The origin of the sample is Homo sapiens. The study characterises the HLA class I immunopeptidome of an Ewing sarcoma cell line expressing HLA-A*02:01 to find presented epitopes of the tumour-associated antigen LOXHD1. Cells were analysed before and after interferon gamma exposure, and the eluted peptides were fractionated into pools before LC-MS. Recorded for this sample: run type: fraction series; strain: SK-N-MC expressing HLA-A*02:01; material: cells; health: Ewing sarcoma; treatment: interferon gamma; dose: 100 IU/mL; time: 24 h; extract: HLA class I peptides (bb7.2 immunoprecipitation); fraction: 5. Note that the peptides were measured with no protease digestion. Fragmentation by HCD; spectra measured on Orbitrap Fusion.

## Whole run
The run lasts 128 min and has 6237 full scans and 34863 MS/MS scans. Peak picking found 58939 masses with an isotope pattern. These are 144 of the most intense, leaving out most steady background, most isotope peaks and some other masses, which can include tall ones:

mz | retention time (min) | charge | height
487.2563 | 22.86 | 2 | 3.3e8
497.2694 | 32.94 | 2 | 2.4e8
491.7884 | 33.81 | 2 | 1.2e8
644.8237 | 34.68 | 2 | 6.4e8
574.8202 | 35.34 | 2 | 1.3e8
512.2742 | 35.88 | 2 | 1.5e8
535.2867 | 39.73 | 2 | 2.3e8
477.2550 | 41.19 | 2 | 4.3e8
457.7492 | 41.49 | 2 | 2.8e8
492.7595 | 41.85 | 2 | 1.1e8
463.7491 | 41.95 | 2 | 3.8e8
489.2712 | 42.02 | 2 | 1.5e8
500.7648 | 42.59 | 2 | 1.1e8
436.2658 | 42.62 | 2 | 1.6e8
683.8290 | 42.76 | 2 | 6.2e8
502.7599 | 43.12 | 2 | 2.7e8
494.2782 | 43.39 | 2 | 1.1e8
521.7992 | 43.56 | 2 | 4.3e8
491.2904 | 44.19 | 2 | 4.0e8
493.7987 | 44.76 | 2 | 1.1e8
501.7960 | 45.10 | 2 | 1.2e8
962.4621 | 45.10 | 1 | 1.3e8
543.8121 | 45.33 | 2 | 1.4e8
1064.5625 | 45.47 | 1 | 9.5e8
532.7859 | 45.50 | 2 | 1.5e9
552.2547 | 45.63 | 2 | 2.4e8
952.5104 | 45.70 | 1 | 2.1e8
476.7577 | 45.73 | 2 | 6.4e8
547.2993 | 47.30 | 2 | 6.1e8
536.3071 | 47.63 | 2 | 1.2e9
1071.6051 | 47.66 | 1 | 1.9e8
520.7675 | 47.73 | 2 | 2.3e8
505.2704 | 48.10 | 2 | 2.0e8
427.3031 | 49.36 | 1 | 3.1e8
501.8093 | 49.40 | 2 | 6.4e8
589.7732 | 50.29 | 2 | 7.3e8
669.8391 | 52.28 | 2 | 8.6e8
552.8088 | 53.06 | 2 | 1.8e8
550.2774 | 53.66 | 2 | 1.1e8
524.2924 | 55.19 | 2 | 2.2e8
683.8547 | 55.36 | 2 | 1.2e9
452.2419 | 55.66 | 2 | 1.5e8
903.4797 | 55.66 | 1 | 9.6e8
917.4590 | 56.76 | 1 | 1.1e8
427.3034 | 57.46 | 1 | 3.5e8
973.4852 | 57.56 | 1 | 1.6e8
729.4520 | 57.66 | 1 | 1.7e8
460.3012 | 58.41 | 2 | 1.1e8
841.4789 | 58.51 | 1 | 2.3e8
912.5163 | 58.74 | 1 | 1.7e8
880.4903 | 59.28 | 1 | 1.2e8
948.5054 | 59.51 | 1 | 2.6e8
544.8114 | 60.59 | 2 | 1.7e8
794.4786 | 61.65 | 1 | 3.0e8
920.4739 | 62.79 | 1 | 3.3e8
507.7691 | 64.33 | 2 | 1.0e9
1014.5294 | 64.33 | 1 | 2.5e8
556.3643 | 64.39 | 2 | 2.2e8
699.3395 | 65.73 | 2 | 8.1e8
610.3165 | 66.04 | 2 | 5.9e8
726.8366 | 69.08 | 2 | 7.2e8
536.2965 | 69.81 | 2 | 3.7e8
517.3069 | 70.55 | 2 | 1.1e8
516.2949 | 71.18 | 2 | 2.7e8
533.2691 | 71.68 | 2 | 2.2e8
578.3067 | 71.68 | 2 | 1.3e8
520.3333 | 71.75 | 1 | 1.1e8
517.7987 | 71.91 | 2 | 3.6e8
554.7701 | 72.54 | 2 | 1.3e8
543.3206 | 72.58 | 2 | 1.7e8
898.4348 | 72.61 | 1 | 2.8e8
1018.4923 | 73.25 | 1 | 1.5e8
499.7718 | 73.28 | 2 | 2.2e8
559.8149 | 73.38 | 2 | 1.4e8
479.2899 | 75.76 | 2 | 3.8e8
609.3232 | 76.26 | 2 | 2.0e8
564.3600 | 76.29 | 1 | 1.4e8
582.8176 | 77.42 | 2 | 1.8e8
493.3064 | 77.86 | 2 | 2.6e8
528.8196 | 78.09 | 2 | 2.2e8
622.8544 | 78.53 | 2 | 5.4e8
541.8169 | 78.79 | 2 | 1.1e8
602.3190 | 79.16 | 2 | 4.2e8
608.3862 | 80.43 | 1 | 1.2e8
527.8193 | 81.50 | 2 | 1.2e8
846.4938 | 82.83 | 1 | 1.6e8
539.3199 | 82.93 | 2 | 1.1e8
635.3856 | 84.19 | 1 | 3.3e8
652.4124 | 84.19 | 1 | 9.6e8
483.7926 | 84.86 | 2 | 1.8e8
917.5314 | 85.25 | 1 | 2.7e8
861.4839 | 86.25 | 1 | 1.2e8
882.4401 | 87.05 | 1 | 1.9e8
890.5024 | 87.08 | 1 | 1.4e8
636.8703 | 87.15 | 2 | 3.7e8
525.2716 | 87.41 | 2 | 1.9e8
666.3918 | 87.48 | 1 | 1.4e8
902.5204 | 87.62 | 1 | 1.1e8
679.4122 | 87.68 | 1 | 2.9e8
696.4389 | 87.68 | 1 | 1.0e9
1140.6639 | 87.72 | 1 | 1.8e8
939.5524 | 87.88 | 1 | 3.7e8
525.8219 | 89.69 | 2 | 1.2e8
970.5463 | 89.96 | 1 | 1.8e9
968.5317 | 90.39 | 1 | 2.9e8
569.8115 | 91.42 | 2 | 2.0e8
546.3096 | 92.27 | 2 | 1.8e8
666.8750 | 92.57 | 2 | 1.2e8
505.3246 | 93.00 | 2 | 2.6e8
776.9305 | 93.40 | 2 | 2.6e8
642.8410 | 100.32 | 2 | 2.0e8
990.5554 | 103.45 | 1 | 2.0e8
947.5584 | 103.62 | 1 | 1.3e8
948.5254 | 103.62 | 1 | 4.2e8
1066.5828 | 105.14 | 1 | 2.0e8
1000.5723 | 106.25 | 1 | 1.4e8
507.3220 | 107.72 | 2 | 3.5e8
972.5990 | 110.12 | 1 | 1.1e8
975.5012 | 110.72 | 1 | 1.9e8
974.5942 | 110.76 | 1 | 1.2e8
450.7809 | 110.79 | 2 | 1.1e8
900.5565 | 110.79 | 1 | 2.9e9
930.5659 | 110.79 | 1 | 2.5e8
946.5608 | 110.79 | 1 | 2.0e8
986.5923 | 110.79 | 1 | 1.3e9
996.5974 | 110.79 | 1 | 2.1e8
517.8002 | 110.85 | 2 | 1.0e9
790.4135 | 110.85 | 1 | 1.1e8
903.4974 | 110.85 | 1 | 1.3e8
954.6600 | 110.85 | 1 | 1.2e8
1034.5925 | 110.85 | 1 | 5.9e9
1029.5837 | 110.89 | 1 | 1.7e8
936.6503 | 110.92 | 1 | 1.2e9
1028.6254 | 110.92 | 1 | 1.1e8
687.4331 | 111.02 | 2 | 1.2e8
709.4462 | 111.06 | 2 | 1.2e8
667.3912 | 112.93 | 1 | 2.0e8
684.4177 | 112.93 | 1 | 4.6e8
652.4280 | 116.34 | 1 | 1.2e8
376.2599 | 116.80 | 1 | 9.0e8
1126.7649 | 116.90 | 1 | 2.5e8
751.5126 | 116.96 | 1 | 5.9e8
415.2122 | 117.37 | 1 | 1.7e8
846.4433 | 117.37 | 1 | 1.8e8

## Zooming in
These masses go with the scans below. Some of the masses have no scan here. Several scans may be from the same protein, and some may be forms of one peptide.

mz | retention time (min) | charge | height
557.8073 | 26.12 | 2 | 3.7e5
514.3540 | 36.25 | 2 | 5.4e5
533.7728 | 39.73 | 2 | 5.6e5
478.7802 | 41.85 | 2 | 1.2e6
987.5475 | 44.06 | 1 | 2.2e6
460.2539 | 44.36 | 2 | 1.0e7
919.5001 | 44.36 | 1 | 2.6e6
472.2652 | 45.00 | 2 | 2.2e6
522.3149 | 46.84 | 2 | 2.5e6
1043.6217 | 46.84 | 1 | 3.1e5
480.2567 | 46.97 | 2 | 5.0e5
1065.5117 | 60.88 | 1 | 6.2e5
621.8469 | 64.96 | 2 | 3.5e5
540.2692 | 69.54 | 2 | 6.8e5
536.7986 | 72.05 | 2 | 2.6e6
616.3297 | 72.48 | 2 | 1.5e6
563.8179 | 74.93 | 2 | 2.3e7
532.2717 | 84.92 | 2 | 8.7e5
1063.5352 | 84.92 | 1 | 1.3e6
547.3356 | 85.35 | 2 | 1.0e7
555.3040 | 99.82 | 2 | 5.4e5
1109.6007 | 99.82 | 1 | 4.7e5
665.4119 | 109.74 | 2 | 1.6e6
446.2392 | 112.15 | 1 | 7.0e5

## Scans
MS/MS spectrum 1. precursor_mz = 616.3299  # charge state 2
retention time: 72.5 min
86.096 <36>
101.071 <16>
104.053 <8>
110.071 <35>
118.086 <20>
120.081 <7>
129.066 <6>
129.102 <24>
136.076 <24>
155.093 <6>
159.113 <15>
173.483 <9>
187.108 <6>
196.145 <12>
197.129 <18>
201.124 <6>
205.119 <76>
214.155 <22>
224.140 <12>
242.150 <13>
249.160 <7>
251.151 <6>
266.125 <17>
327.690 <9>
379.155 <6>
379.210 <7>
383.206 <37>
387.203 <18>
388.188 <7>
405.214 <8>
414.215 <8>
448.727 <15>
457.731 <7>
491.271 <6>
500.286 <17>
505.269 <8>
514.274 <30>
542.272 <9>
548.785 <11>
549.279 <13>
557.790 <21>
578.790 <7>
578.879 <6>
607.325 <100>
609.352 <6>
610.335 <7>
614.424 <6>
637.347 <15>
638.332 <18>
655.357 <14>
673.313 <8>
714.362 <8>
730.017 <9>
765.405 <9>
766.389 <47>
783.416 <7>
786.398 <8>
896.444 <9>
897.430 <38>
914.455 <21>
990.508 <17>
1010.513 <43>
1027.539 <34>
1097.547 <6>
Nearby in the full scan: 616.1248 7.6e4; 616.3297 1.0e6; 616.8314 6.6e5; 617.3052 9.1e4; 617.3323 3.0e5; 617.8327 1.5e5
Assignments:
118.086	y1
205.119	y2
714.362	y6
990.508	y8
242.150	b2
405.214	b3
655.357	b5
783.416	b6
914.455	b7
457.731	b7 2+
1027.539	b8
514.274	b8 2+
557.790	b9 2+
187.108	y2-H2O
224.140	b2-H2O
387.203	b3-H2O
388.188	b3-NH3
500.286	b4-H2O
637.347	b5-H2O
638.332	b5-NH3
765.405	b6-H2O
766.389	b6-NH3
383.206	b6-H2O 2+
896.444	b7-H2O
897.430	b7-NH3
448.727	b7-H2O 2+
1010.513	b8-NH3
505.269	b8-H2O 2+
1097.547	b9-NH3
548.785	b9-H2O 2+
549.279	b9-NH3 2+
101.071	a1
214.155	a2
607.325	precursor-H2O 2+
201.124	internal-IS
251.151	internal-IH
266.125	internal-HQ
379.210	internal-IHQ
414.215	internal-YIH
542.272	internal-YIHQ
86.096	imm. L/I
104.053	imm. M
110.071	imm. H
136.076	imm. Y
Proposed sequence: QLYIHQMISV, probability 0.99
Protein: Cleavage and polyadenylation specificity factor subunit 1 (CPSF1, Q10570)

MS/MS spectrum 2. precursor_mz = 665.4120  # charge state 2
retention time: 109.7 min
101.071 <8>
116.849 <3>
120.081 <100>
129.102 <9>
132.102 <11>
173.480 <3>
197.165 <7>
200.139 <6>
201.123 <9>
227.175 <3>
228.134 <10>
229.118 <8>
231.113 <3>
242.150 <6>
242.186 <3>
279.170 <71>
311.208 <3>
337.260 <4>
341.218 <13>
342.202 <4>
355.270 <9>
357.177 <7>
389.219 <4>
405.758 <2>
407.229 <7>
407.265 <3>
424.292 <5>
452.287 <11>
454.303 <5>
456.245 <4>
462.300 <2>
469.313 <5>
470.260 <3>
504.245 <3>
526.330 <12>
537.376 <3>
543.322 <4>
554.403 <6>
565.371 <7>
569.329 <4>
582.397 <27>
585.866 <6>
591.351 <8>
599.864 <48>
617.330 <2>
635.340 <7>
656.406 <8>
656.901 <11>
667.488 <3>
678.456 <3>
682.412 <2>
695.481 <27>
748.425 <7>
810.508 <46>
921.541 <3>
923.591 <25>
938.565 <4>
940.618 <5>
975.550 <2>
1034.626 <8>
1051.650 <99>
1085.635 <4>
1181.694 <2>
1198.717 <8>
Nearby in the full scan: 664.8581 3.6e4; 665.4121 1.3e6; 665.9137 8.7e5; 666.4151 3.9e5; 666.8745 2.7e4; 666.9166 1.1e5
Assignments:
132.102	y1
279.170	y2
407.229	y3
635.340	y5
748.425	y6
975.550	y8
242.186	b2
355.270	b3
469.313	b4
582.397	b5
695.481	b6
810.508	b7
405.758	b7 2+
923.591	b8
462.300	b8 2+
1051.650	b9
526.330	b9 2+
1198.717	b10
599.864	b10 2+
389.219	y3-H2O
617.330	y5-H2O
337.260	b3-H2O
452.287	b4-NH3
565.371	b5-NH3
678.456	b6-NH3
1034.626	b9-NH3
1181.694	b10-NH3
591.351	b10-NH3 2+
554.403	a5
667.488	a6
656.406	precursor-H2O 2+
656.901	precursor-NH3 2+
200.139	internal-LN-CO
201.123	internal-ID-CO
227.175	internal-LL
228.134	internal-LN
229.118	internal-ID
242.150	internal-LQ
341.218	internal-LLN
342.202	internal-IID
357.177	internal-DLQ
454.303	internal-LLNI
456.245	internal-NIID
470.260	internal-IDLQ
504.245	internal-DLQF
101.071	imm. Q
120.081	imm. F
Proposed sequence: KLLNIIDLQFL, probability 0.99
Protein: Cleavage and polyadenylation specificity factor subunit 1 (CPSF1, Q10570)

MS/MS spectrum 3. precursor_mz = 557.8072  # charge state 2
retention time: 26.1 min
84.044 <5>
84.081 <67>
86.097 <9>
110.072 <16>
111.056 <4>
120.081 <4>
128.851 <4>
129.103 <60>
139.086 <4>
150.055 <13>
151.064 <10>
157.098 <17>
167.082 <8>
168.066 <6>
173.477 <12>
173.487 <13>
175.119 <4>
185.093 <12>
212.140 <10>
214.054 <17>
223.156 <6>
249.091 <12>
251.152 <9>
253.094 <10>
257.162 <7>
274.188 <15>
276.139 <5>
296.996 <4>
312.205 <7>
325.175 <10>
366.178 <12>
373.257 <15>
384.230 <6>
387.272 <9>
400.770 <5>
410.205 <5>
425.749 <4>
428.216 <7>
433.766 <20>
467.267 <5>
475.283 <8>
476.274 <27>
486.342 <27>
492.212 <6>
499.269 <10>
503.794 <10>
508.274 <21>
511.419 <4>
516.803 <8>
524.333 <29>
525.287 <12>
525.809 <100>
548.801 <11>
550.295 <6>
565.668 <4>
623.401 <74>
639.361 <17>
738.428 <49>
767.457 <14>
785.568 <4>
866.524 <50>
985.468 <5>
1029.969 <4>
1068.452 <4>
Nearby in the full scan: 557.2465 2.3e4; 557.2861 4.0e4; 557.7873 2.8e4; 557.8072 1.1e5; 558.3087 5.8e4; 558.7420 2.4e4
Assignments:
274.188	y2
373.257	y3
486.342	y4
623.401	y5
312.205	y5 2+
738.428	y6
866.524	y7
433.766	y7 2+
249.091	b2
492.212	b4
499.269	b8 2+
257.162	y2-NH3
185.093	b2-CH4SO
428.216	b4-CH4SO
525.809	precursor-CH4SO 2+
548.801	precursor-H2O 2+
366.178	internal-DHL
84.081	imm. K-NH3
86.097	imm. L/I
110.072	imm. H
Proposed sequence: TM[Oxidation]KDHLVRV, probability 0.99
Protein: Lipopolysaccharide-responsive and beige-like anchor protein (LRBA, P50851)

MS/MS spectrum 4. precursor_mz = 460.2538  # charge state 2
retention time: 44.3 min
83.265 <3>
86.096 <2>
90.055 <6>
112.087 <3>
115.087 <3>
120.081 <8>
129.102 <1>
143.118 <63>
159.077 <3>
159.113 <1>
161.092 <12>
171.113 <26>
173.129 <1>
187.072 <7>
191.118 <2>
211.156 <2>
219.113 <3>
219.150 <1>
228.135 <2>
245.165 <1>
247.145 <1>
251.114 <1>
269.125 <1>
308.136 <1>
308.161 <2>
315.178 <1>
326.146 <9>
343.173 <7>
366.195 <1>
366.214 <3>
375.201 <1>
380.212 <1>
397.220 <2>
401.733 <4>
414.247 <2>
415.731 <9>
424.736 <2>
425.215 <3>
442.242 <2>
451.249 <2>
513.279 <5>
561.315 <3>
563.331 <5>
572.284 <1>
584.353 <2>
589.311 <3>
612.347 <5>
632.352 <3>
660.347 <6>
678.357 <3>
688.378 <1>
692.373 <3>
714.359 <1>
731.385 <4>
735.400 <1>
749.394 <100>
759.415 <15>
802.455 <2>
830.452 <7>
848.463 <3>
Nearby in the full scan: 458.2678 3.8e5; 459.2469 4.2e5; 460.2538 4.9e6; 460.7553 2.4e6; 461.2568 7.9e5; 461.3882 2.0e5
Assignments:
90.055	y1
161.092	y2
308.161	y3
563.331	y5
692.373	y6
749.394	y7
375.201	y7 2+
848.463	y8
424.736	y8 2+
171.113	b2
228.135	b3
513.279	b5
612.347	b6
759.415	b7
380.212	b7 2+
830.452	b8
415.731	b8 2+
731.385	y7-H2O
366.195	y7-H2O 2+
143.118	a2
584.353	a6
802.455	a8
451.249	precursor-H2O 2+
159.077	internal-GE-CO
187.072	internal-GE
191.118	internal-FA-CO
219.113	internal-FA
219.150	internal-VF-CO
247.145	internal-VF
343.173	internal-GER
442.242	internal-VGER
112.087	imm. R-NH3
120.081	imm. F
Proposed sequence: AVGERVFAA, probability 0.99
Protein: Chromobox protein homolog 6 (CBX6, O95503) (or a close relative)

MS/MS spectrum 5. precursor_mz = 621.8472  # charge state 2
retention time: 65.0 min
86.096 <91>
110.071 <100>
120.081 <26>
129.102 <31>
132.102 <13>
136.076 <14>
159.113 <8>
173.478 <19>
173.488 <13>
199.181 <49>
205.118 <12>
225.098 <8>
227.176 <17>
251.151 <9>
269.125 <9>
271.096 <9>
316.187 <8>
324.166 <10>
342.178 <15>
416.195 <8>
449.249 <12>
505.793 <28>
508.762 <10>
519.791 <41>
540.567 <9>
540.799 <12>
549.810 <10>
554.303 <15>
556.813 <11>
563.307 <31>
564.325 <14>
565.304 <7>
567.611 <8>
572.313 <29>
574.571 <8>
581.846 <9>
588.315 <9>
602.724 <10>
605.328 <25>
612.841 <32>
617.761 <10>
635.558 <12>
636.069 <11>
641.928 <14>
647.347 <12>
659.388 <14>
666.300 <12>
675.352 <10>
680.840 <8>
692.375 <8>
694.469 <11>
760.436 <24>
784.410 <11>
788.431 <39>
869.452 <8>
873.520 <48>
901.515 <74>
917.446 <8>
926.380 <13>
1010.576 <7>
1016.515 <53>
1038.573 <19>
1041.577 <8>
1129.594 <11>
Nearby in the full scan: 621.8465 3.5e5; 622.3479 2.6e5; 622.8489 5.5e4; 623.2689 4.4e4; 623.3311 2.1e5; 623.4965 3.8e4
Assignments:
205.118	y2
342.178	y3
869.452	y7
1016.515	y8
508.762	y8 2+
1129.594	y9
565.304	y9 2+
227.176	b2
659.388	b5
788.431	b6
901.515	b7
1038.573	b8
519.791	b8 2+
563.307	b9 2+
324.166	y3-H2O
554.303	b9-H2O 2+
199.181	a2
760.436	a6
873.520	a7
1010.576	a8
612.841	precursor-H2O 2+
225.098	internal-HS
251.151	internal-LH
86.096	imm. L/I
110.071	imm. H
120.081	imm. F
Proposed sequence: LLFERELHSV, probability 0.99
Protein: RAD50-interacting protein 1 (RINT1, Q6NUQ1)

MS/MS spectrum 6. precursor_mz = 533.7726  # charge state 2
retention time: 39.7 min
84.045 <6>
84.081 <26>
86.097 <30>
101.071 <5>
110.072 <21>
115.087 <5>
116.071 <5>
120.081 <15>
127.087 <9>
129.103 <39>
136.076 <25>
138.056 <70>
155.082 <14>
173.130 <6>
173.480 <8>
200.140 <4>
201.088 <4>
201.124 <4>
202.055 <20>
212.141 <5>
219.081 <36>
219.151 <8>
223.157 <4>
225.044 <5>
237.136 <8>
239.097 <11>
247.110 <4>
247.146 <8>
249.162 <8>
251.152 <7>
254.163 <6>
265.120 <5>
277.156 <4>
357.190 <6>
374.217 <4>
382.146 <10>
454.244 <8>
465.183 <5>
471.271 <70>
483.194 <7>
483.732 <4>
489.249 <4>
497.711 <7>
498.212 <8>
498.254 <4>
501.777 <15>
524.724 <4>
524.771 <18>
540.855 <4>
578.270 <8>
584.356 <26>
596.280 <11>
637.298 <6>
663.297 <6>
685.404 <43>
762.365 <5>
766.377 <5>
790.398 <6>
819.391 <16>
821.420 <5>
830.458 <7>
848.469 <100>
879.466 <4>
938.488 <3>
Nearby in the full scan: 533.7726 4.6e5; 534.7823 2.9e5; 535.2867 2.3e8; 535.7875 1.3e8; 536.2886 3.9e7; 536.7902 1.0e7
Assignments:
374.217	y3
471.271	y4
584.356	y5
685.404	y6
848.469	y7
498.254	y8 2+
219.081	b2
382.146	b3
483.194	b4
596.280	b5
489.249	b8 2+
201.088	y2-NH3
357.190	y3-NH3
454.244	y4-NH3
830.458	y7-H2O
155.082	b2-CH4SO
465.183	b4-H2O
578.270	b5-H2O
501.777	precursor-CH4SO 2+
524.771	precursor-H2O 2+
247.110	internal-YT-H2O
254.163	internal-PR
265.120	internal-YT
84.045	imm. Q-NH3
86.097	imm. L/I
101.071	imm. Q
136.076	imm. Y
Proposed sequence: AM[Oxidation]YTLPRQA, probability 0.99
Protein: Lysine-specific histone demethylase 1A (KDM1A, O60341)

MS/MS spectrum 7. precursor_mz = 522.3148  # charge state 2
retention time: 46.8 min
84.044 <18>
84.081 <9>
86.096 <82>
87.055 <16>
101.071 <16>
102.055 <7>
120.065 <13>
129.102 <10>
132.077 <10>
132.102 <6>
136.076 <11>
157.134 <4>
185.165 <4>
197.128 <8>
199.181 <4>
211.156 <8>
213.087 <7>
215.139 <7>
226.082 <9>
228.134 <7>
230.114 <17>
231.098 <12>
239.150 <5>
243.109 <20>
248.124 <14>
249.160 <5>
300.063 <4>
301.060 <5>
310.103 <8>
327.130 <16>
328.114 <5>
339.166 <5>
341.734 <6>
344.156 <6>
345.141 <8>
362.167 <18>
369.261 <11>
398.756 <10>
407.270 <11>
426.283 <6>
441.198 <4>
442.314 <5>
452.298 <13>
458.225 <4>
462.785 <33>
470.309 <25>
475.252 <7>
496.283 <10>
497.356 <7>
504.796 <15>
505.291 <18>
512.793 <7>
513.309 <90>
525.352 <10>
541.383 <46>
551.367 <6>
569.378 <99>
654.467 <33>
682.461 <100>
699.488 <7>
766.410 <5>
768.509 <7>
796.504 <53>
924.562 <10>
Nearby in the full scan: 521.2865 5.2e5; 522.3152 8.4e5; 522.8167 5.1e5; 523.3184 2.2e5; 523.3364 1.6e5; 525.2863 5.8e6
Assignments:
120.065	y1
248.124	y2
362.167	y3
475.252	y4
369.261	b3
470.309	b4
569.378	b5
682.461	b6
341.734	b6 2+
796.504	b7
398.756	b7 2+
924.562	b8
462.785	b8 2+
102.055	y1-H2O
230.114	y2-H2O
231.098	y2-NH3
344.156	y3-H2O
345.141	y3-NH3
458.225	y4-NH3
239.150	b2-NH3
452.298	b4-H2O
551.367	b5-H2O
442.314	a4
541.383	a5
654.467	a6
768.509	a7
513.309	precursor-H2O 2+
197.128	internal-LT-H2O
215.139	internal-LT
228.134	internal-IN
243.109	internal-NQ
84.044	imm. Q-NH3
86.096	imm. L/I
87.055	imm. N
101.071	imm. Q
Proposed sequence: RVLTVINQT, probability 0.99
Protein: Large ribosomal subunit protein uL29 (RPL35, P42766)

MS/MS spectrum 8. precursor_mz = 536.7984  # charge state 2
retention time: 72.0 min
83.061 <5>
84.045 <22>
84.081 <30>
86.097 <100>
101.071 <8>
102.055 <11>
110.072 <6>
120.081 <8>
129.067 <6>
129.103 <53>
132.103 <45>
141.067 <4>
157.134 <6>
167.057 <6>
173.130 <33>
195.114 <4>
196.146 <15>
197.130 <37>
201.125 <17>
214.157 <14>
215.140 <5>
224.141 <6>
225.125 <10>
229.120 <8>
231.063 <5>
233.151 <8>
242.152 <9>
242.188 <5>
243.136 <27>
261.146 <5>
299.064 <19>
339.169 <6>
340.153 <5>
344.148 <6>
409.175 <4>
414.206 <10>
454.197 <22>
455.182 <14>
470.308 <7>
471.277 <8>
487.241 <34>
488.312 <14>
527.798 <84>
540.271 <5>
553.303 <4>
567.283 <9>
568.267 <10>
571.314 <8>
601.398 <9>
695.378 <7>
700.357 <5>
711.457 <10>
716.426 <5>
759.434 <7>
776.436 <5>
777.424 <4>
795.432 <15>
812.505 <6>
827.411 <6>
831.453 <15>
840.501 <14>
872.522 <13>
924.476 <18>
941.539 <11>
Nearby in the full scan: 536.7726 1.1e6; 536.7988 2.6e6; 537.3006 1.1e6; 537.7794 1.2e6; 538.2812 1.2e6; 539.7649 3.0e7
Assignments:
132.103	y1
261.146	y2
488.312	y4
601.398	y5
716.426	y6
831.453	y7
242.152	b2
243.136	y2-H2O
224.141	b2-H2O
225.125	b2-NH3
339.169	b3-H2O
340.153	b3-NH3
454.197	b4-H2O
455.182	b4-NH3
567.283	b5-H2O
568.267	b5-NH3
695.378	b6-H2O
795.432	b7-NH3
924.476	b8-NH3
101.071	a1
214.157	a2
527.798	precursor-H2O 2+
201.125	internal-LD-CO
229.120	internal-LD
231.063	internal-DD
242.188	internal-LK
344.148	internal-LDD
84.045	imm. E-H2O
84.081	imm. K-NH3
86.097	imm. L/I
102.055	imm. E
Proposed sequence: QLDDLKVEL, probability 0.99
Protein: Large ribosomal subunit protein uL29 (RPL35, P42766)

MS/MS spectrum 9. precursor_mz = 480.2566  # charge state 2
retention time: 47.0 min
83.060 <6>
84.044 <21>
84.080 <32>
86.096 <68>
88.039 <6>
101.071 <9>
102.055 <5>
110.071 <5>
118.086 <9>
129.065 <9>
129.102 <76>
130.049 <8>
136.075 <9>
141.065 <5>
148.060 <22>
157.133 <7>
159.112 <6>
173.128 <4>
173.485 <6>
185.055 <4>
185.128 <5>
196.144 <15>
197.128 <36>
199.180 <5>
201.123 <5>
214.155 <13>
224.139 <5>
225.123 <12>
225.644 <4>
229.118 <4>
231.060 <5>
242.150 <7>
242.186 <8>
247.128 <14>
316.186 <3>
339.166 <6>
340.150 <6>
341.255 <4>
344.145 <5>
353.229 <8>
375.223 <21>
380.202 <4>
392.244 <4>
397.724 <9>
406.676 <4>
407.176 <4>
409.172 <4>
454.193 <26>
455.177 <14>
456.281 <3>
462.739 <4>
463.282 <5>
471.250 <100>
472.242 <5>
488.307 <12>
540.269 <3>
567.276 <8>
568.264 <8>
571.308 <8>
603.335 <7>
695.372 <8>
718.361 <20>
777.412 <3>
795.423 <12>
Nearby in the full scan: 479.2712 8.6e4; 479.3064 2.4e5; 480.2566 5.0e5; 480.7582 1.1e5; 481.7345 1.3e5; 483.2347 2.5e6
Relative to scan 8, the neutral mass is about 113.08 Da lighter. The peaks in common include scan 8's b2. Shifted by that mass: scan 8's y2 to 148.060 (y1 here), y4 to 375.223 (y3 here), y5 to 488.307 (y4 here), y6 to 603.335 (y5 here), y7 to 718.361 (y6 here).
Assignments:
148.060	y1
247.128	y2
375.223	y3
488.307	y4
603.335	y5
718.361	y6
242.150	b2
130.049	y1-H2O
229.118	y2-H2O
224.139	b2-H2O
225.123	b2-NH3
339.166	b3-H2O
340.150	b3-NH3
454.193	b4-H2O
455.177	b4-NH3
567.276	b5-H2O
568.264	b5-NH3
695.372	b6-H2O
795.423	b7-NH3
397.724	b7-H2O 2+
101.071	a1
214.155	a2
471.250	precursor-H2O 2+
231.060	internal-DD
242.186	internal-LK
341.255	internal-LKV
344.145	internal-LDD
456.281	internal-DLKV
472.242	internal-DDLK
84.044	imm. E-H2O
84.080	imm. K-NH3
86.096	imm. L/I
88.039	imm. D
102.055	imm. E
Proposed sequence: QLDDLKVE, probability 0.99
Protein: Large ribosomal subunit protein uL29 (RPL35, P42766)

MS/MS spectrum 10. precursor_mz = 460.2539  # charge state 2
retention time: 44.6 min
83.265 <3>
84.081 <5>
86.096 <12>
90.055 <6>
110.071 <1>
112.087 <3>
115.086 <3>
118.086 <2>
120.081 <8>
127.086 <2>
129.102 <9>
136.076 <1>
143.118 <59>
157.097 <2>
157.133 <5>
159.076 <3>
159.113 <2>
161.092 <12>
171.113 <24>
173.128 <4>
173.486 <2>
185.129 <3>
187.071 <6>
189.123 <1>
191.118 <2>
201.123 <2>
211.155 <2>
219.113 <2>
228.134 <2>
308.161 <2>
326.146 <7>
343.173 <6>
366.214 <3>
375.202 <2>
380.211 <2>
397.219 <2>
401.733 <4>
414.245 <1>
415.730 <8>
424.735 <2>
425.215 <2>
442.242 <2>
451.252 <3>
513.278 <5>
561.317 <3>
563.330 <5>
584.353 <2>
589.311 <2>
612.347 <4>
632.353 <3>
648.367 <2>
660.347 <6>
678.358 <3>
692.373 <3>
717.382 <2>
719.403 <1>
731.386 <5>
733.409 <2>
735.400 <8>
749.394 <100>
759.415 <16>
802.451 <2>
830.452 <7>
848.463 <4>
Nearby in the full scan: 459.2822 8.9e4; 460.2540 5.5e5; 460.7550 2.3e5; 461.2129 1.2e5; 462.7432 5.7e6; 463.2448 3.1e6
The same precursor as scan 4 and at about the same time. The peaks in common include that scan's y2, y3, y5, y6, y7, y7 2+, y8 and y8 2+.
Assignments:
90.055	y1
161.092	y2
308.161	y3
563.330	y5
692.373	y6
749.394	y7
375.202	y7 2+
848.463	y8
424.735	y8 2+
171.113	b2
228.134	b3
513.278	b5
612.347	b6
759.415	b7
380.211	b7 2+
830.452	b8
415.730	b8 2+
731.386	y7-H2O
143.118	a2
584.353	a6
451.252	precursor-H2O 2+
129.102	internal-VG-CO
157.097	internal-VG
159.076	internal-GE-CO
187.071	internal-GE
191.118	internal-FA-CO
219.113	internal-FA
343.173	internal-GER
442.242	internal-VGER
112.087	imm. R-NH3
120.081	imm. F
Proposed sequence: AVGERVFAA, probability 0.99
Protein: Chromobox protein homolog 6 (CBX6, O95503) (or a close relative)

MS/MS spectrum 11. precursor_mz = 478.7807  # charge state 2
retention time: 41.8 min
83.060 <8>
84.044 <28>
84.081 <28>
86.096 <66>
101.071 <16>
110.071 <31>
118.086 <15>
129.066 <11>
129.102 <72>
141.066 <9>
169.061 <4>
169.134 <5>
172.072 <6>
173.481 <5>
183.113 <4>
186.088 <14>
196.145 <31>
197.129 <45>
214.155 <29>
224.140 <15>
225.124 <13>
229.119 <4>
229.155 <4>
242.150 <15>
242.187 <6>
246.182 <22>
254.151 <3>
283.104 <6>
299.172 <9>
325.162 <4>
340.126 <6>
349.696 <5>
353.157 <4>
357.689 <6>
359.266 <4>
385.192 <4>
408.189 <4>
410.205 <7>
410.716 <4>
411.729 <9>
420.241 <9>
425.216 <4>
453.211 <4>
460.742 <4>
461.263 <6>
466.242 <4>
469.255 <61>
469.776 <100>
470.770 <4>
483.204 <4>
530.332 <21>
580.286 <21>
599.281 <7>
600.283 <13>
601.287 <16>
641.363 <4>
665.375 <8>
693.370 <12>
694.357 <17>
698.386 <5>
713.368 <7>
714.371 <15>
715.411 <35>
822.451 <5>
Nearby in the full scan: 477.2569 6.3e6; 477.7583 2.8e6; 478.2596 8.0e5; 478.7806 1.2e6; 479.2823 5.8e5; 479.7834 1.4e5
Assignments:
118.086	y1
246.182	y2
359.266	y3
530.332	y5
715.411	y7
242.150	b2
299.172	b3
420.241	b8 2+
229.155	y2-NH3
641.363	y6-NH3
698.386	y7-NH3
349.696	y7-NH3 2+
224.140	b2-H2O
225.124	b2-NH3
410.205	b4-NH3
466.242	b5-H2O
580.286	b6-H2O
693.370	b7-H2O
694.357	b7-NH3
822.451	b8-NH3
411.729	b8-NH3 2+
101.071	a1
214.155	a2
469.776	precursor-H2O 2+
172.072	internal-GN
186.088	internal-GQ
242.187	internal-LK
84.044	imm. Q-NH3
84.081	imm. K-NH3
86.096	imm. L/I
Proposed sequence: QLGQGNLKV, probability 0.99
Protein: Cleavage and polyadenylation specificity factor subunit 1 (CPSF1, Q10570)

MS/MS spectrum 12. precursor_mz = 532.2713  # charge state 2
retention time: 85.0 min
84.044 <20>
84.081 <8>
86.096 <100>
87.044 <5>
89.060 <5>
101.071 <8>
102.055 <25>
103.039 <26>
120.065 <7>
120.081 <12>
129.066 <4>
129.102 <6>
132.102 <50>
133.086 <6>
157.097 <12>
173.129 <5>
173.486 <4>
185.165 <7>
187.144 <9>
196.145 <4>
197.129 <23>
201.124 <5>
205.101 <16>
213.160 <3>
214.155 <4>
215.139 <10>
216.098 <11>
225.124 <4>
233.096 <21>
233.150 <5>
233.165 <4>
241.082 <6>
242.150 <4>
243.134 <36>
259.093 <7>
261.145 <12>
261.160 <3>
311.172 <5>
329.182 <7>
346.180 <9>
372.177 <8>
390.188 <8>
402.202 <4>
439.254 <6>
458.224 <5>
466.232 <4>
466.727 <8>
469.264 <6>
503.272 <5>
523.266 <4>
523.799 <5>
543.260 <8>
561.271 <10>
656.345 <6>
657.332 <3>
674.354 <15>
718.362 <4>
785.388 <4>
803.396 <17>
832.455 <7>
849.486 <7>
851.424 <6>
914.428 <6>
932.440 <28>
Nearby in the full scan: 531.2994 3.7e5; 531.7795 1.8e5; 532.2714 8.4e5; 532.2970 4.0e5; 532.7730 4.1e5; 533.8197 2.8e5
Assignments:
132.102	y1
261.145	y2
390.188	y3
503.272	y4
718.362	y6
233.096	b2
346.180	b3
561.271	b5
674.354	b6
803.396	b7
932.440	b8
243.134	y2-H2O
372.177	y3-H2O
543.260	b5-H2O
656.345	b6-H2O
657.332	b6-NH3
785.388	b7-H2O
914.428	b8-H2O
205.101	a2
523.266	precursor-H2O 2+
173.129	internal-IS-CO
201.124	internal-IS
214.155	internal-QI-CO
216.098	internal-SQ
241.082	internal-EE-H2O
242.150	internal-QI
259.093	internal-EE
311.172	internal-ISQ-H2O
329.182	internal-ISQ
458.224	internal-SQIE
84.044	imm. E-H2O
86.096	imm. L/I
101.071	imm. Q
102.055	imm. E
Proposed sequence: TMISQIEEI, probability 0.99
Protein: RAD50-interacting protein 1 (RINT1, Q6NUQ1)

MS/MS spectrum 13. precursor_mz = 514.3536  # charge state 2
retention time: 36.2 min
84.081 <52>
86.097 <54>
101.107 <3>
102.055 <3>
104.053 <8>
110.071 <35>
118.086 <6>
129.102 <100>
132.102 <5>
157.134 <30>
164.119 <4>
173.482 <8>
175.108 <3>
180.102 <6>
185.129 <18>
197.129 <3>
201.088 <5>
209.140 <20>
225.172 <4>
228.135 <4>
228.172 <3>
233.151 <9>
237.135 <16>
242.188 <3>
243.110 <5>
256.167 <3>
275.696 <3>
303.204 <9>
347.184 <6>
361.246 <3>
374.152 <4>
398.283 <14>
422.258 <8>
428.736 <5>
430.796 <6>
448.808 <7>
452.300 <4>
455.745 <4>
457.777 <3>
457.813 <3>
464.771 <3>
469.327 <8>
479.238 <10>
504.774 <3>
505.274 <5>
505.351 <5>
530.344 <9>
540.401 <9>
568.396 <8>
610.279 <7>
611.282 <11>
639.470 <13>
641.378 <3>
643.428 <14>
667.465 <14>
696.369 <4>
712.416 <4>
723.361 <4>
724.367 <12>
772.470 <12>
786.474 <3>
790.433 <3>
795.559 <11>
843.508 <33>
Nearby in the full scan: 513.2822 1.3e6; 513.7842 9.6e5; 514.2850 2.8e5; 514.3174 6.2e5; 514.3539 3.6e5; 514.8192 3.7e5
Assignments:
132.102	y1
233.151	y2
361.246	y3
469.327	b4
568.396	b5
667.465	b6
795.559	b7
398.283	b7 2+
448.808	b8 2+
452.300	b4-NH3
275.696	b5-H2O 2+
540.401	a5
639.470	a6
505.351	precursor-H2O 2+
84.081	imm. K-NH3
86.097	imm. L/I
101.107	imm. K
Proposed sequence: RLAKVVKTL, probability 0.99
Protein: Syntaxin-binding protein 2 (STXBP2, Q15833)
Likely co-fragmented peptide: ALAEINRKI/2 at m/z 514.32, with b2 185.129, b3 256.167, y4 530.344, y5 643.428, y6 772.470, y7 843.508

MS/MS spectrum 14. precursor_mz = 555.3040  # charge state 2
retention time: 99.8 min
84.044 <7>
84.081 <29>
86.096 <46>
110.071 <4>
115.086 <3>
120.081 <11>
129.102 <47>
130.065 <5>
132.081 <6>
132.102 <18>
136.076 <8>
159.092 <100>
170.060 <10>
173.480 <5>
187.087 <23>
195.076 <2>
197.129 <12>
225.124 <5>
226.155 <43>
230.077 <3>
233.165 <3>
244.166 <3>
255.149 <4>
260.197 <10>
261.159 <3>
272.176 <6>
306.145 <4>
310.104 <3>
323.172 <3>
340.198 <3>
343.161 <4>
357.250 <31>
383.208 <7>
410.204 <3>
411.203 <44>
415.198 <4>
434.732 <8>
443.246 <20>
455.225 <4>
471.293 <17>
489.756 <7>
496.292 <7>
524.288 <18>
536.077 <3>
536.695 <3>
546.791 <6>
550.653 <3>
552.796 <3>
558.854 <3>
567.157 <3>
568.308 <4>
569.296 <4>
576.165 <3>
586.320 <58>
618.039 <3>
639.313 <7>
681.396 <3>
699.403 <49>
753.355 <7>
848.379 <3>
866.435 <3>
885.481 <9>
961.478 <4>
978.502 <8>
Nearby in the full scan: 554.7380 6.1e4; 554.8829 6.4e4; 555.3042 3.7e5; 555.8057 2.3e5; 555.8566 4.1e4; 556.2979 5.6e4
Assignments:
132.102	y1
260.197	y2
357.250	y3
471.293	y4
586.320	y5
699.403	y6
885.481	y7
443.246	y7 2+
225.124	b2
411.203	b3
524.288	b4
639.313	b5
753.355	b6
978.502	b8
489.756	b8 2+
568.308	y5-H2O
569.296	y5-NH3
681.396	y6-H2O
434.732	y7-NH3 2+
961.478	b8-NH3
84.044	a1
197.129	a2
383.208	a3
496.292	a4
546.791	precursor-NH3 2+
226.155	internal-PK
230.077	internal-DN
340.198	internal-NPK
343.161	internal-LDN
415.198	internal-WLD
455.225	internal-DNPK
84.081	imm. K-NH3
86.096	imm. L/I
159.092	imm. W
Proposed sequence: [Gln->pyro-Glu]-QLWLDNPKI, probability 0.99
Protein: Lysine-specific histone demethylase 1A (KDM1A, O60341)

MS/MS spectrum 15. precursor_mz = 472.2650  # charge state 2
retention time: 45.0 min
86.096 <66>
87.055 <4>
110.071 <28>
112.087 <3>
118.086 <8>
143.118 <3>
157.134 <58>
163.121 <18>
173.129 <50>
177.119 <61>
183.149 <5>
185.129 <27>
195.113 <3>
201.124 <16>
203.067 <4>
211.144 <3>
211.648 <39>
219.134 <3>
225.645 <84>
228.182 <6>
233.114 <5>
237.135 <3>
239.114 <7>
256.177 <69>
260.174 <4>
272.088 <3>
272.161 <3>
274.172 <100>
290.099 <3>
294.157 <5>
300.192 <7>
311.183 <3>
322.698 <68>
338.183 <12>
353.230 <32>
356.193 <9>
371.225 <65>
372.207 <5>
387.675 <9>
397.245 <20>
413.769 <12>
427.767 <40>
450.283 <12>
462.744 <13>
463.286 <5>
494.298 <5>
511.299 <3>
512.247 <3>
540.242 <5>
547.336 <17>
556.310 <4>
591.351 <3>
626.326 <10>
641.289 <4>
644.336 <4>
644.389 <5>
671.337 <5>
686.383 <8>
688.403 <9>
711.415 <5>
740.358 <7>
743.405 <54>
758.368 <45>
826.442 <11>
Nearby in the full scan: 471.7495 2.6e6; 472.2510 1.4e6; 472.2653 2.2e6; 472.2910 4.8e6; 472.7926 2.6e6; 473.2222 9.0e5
Assignments:
118.086	y1
233.114	y2
686.383	y6
743.405	y7
372.207	y7 2+
201.124	b2
511.299	b5
711.415	b7
826.442	b8
173.129	a2
86.096	imm. L/I
112.087	imm. R-NH3
Proposed sequence: SLGPRVTDV, probability 0.98
Protein: Ubiquitin carboxyl-terminal hydrolase 8 (USP8, P40818)
Likely co-fragmented peptide: RVPPPPPIA/2 at m/z 472.29, with b2 256.177, y3 300.192, b3 353.230, y4 397.245, b4 450.283, y5 494.298, b5 547.336, y6 591.351, b6 644.389, y7 688.403

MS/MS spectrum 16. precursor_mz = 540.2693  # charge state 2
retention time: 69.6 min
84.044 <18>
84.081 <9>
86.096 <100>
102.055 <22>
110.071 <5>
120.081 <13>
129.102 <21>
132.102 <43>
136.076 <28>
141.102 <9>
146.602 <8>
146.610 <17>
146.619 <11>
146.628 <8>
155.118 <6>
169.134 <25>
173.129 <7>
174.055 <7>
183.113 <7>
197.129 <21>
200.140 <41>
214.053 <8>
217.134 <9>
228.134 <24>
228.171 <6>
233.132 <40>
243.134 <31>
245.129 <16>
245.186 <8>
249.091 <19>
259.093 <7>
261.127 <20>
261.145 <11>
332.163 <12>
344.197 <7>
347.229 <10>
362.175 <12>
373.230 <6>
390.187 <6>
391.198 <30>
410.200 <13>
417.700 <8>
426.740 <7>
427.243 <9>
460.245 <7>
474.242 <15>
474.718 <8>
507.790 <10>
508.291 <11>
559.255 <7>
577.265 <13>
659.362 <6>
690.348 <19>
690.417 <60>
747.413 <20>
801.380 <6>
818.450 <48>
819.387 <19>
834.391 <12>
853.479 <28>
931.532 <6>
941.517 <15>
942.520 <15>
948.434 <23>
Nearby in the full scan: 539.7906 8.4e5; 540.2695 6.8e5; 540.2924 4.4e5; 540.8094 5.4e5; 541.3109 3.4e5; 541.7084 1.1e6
Against scan 12, this peptide measures about 16.00 Da heavier. Shared peaks include that scan's y1, y2 and y3. Moved by the same mass: scan 12's b2 to 249.091, b3 to 362.175, b5 to 577.265, b6 to 690.348, b7 to 819.387.
Assignments:
132.102	y1
261.145	y2
390.187	y3
249.091	b2
362.175	b3
577.265	b5
690.348	b6
819.387	b7
948.434	b8
243.134	y2-H2O
559.255	b5-H2O
801.380	b7-H2O
84.044	imm. E-H2O
86.096	imm. L/I
102.055	imm. E
Proposed sequence: TM[Oxidation]ISQIEEI, probability 0.99
Protein: RAD50-interacting protein 1 (RINT1, Q6NUQ1)
Likely co-fragmented peptide: NLYPFVKTV/2 at m/z 540.81, with b2 228.134, y3 347.229, b3 391.198, y6 690.417, y7 853.479

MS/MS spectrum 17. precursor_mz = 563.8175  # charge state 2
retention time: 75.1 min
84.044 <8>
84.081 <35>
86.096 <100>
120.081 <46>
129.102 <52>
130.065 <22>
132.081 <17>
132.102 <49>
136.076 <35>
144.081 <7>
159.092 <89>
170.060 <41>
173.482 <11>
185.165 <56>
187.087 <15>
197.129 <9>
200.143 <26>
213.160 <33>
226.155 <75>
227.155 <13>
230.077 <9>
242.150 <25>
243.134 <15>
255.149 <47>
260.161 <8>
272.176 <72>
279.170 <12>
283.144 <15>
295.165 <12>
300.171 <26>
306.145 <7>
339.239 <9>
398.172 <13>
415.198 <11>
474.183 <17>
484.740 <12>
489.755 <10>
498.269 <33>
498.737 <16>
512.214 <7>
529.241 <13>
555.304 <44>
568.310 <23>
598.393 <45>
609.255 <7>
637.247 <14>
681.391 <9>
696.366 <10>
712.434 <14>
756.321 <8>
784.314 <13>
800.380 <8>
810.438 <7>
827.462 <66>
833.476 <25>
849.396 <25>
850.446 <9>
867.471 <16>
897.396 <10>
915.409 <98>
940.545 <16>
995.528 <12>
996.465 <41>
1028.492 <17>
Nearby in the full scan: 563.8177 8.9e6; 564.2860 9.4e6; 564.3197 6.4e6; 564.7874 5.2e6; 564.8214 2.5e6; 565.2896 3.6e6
Assignments:
132.102	y1
260.161	y2
598.393	y5
712.434	y6
827.462	y7
940.545	y8
300.171	b2
415.198	b3
529.241	b4
867.471	b7
995.528	b8
498.269	b8 2+
242.150	y2-H2O
243.134	y2-NH3
810.438	y7-NH3
512.214	b4-NH3
850.446	b7-NH3
489.755	b8-NH3 2+
272.176	a2
555.304	precursor-NH3 2+
226.155	internal-PK
230.077	internal-DN
339.239	internal-PKI
84.044	imm. Q-NH3
84.081	imm. K-NH3
86.096	imm. L/I
159.092	imm. W
Proposed sequence: WLDNPKIQL, probability 0.99
Protein: Lysine-specific histone demethylase 1A (KDM1A, O60341)
Likely co-fragmented peptide: VLDDKDYFL/2 at m/z 564.29, with b2 213.160, y2 279.170, y6 800.380, b7 849.396, y7 915.409, b8 996.465, y8 1028.492

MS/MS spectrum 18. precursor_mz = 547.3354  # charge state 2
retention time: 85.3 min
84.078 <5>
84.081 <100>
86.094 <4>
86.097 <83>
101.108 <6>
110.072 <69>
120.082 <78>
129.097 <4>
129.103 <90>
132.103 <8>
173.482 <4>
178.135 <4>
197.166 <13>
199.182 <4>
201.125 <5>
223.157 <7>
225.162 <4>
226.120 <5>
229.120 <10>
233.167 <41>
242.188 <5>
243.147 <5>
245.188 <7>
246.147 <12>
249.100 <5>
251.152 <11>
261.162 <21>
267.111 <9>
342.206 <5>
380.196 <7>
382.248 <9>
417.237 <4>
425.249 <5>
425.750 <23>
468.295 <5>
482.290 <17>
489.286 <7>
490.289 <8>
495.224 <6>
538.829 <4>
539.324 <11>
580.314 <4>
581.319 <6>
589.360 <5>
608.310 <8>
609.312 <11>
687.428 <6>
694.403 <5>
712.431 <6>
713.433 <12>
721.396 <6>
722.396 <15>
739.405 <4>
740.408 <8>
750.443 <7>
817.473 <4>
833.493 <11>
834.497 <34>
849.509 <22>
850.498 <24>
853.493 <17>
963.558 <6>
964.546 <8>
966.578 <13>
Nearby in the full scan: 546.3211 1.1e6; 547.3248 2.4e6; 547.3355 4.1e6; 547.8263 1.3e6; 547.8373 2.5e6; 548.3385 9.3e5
Assignments:
132.103	y1
245.188	y2
382.248	y3
739.405	y6
242.188	b2
712.431	b6
425.249	b7 2+
721.396	y6-H2O
225.162	b2-NH3
101.108	a1
538.829	precursor-NH3 2+
342.206	internal-LID
380.196	internal-LEH
495.224	internal-DLEH
84.081	imm. K-NH3
86.097	imm. L/I
110.072	imm. H
Proposed sequence: KLIDLEHLL, probability 0.99
Protein: E3 ubiquitin-protein ligase RNF168 (RNF168, Q8IYW5)

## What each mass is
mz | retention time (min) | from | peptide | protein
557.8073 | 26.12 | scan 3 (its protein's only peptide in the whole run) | TM[Oxidation]KDHLVRV | LRBA (rests on one peptide)
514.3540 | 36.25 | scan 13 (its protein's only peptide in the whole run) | RLAKVVKTL | STXBP2 (rests on one peptide)
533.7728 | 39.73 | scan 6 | AM[Oxidation]YTLPRQA | KDM1A
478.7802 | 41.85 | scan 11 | QLGQGNLKV | CPSF1
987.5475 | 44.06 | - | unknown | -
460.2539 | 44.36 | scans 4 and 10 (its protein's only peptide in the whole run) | AVGERVFAA | CBX6 (or a close relative) (rests on one peptide)
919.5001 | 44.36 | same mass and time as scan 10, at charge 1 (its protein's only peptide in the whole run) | AVGERVFAA | CBX6 (or a close relative) (rests on one peptide)
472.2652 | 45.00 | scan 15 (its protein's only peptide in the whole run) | SLGPRVTDV | USP8 (rests on one peptide)
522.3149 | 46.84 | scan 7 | RVLTVINQT | RPL35
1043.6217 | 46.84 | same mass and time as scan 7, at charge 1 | RVLTVINQT | RPL35
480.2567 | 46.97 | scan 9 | QLDDLKVE | RPL35
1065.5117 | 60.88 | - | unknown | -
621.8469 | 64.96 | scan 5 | LLFERELHSV | RINT1
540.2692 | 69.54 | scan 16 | TM[Oxidation]ISQIEEI | RINT1
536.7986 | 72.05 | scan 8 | QLDDLKVEL | RPL35
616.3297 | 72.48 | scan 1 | QLYIHQMISV | CPSF1
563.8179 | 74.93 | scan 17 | WLDNPKIQL | KDM1A
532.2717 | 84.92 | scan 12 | TMISQIEEI | RINT1
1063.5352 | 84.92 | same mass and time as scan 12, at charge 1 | TMISQIEEI | RINT1
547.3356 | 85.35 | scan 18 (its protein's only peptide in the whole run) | KLIDLEHLL | RNF168 (rests on one peptide)
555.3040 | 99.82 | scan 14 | [Gln->pyro-Glu]-QLWLDNPKI | KDM1A
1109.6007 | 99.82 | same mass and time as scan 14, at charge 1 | [Gln->pyro-Glu]-QLWLDNPKI | KDM1A
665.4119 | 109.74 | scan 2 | KLLNIIDLQFL | CPSF1
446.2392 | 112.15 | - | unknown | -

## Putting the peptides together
- Scans 1, 2 and 11: 3 peptides of Cleavage and polyadenylation specificity factor subunit 1 (CPSF1, Q10570). These scans cover residues 199-209, 882-890 and 1209-1218 of its 1443 residues.
- Scans 5, 12 and 16: 2 peptides of RAD50-interacting protein 1 (RINT1, Q6NUQ1). These scans cover residues 147-155 and 406-415 of its 792 residues.
- Scans 6, 14 and 17: 3 peptides of Lysine-specific histone demethylase 1A (KDM1A, O60341). These scans cover residues 219-229 and 832-840 of its 852 residues.
- Scans 7, 8 and 9: 3 peptides of Large ribosomal subunit protein uL29 (RPL35, P42766). These scans cover residues 20-28 and 56-64 of its 123 residues.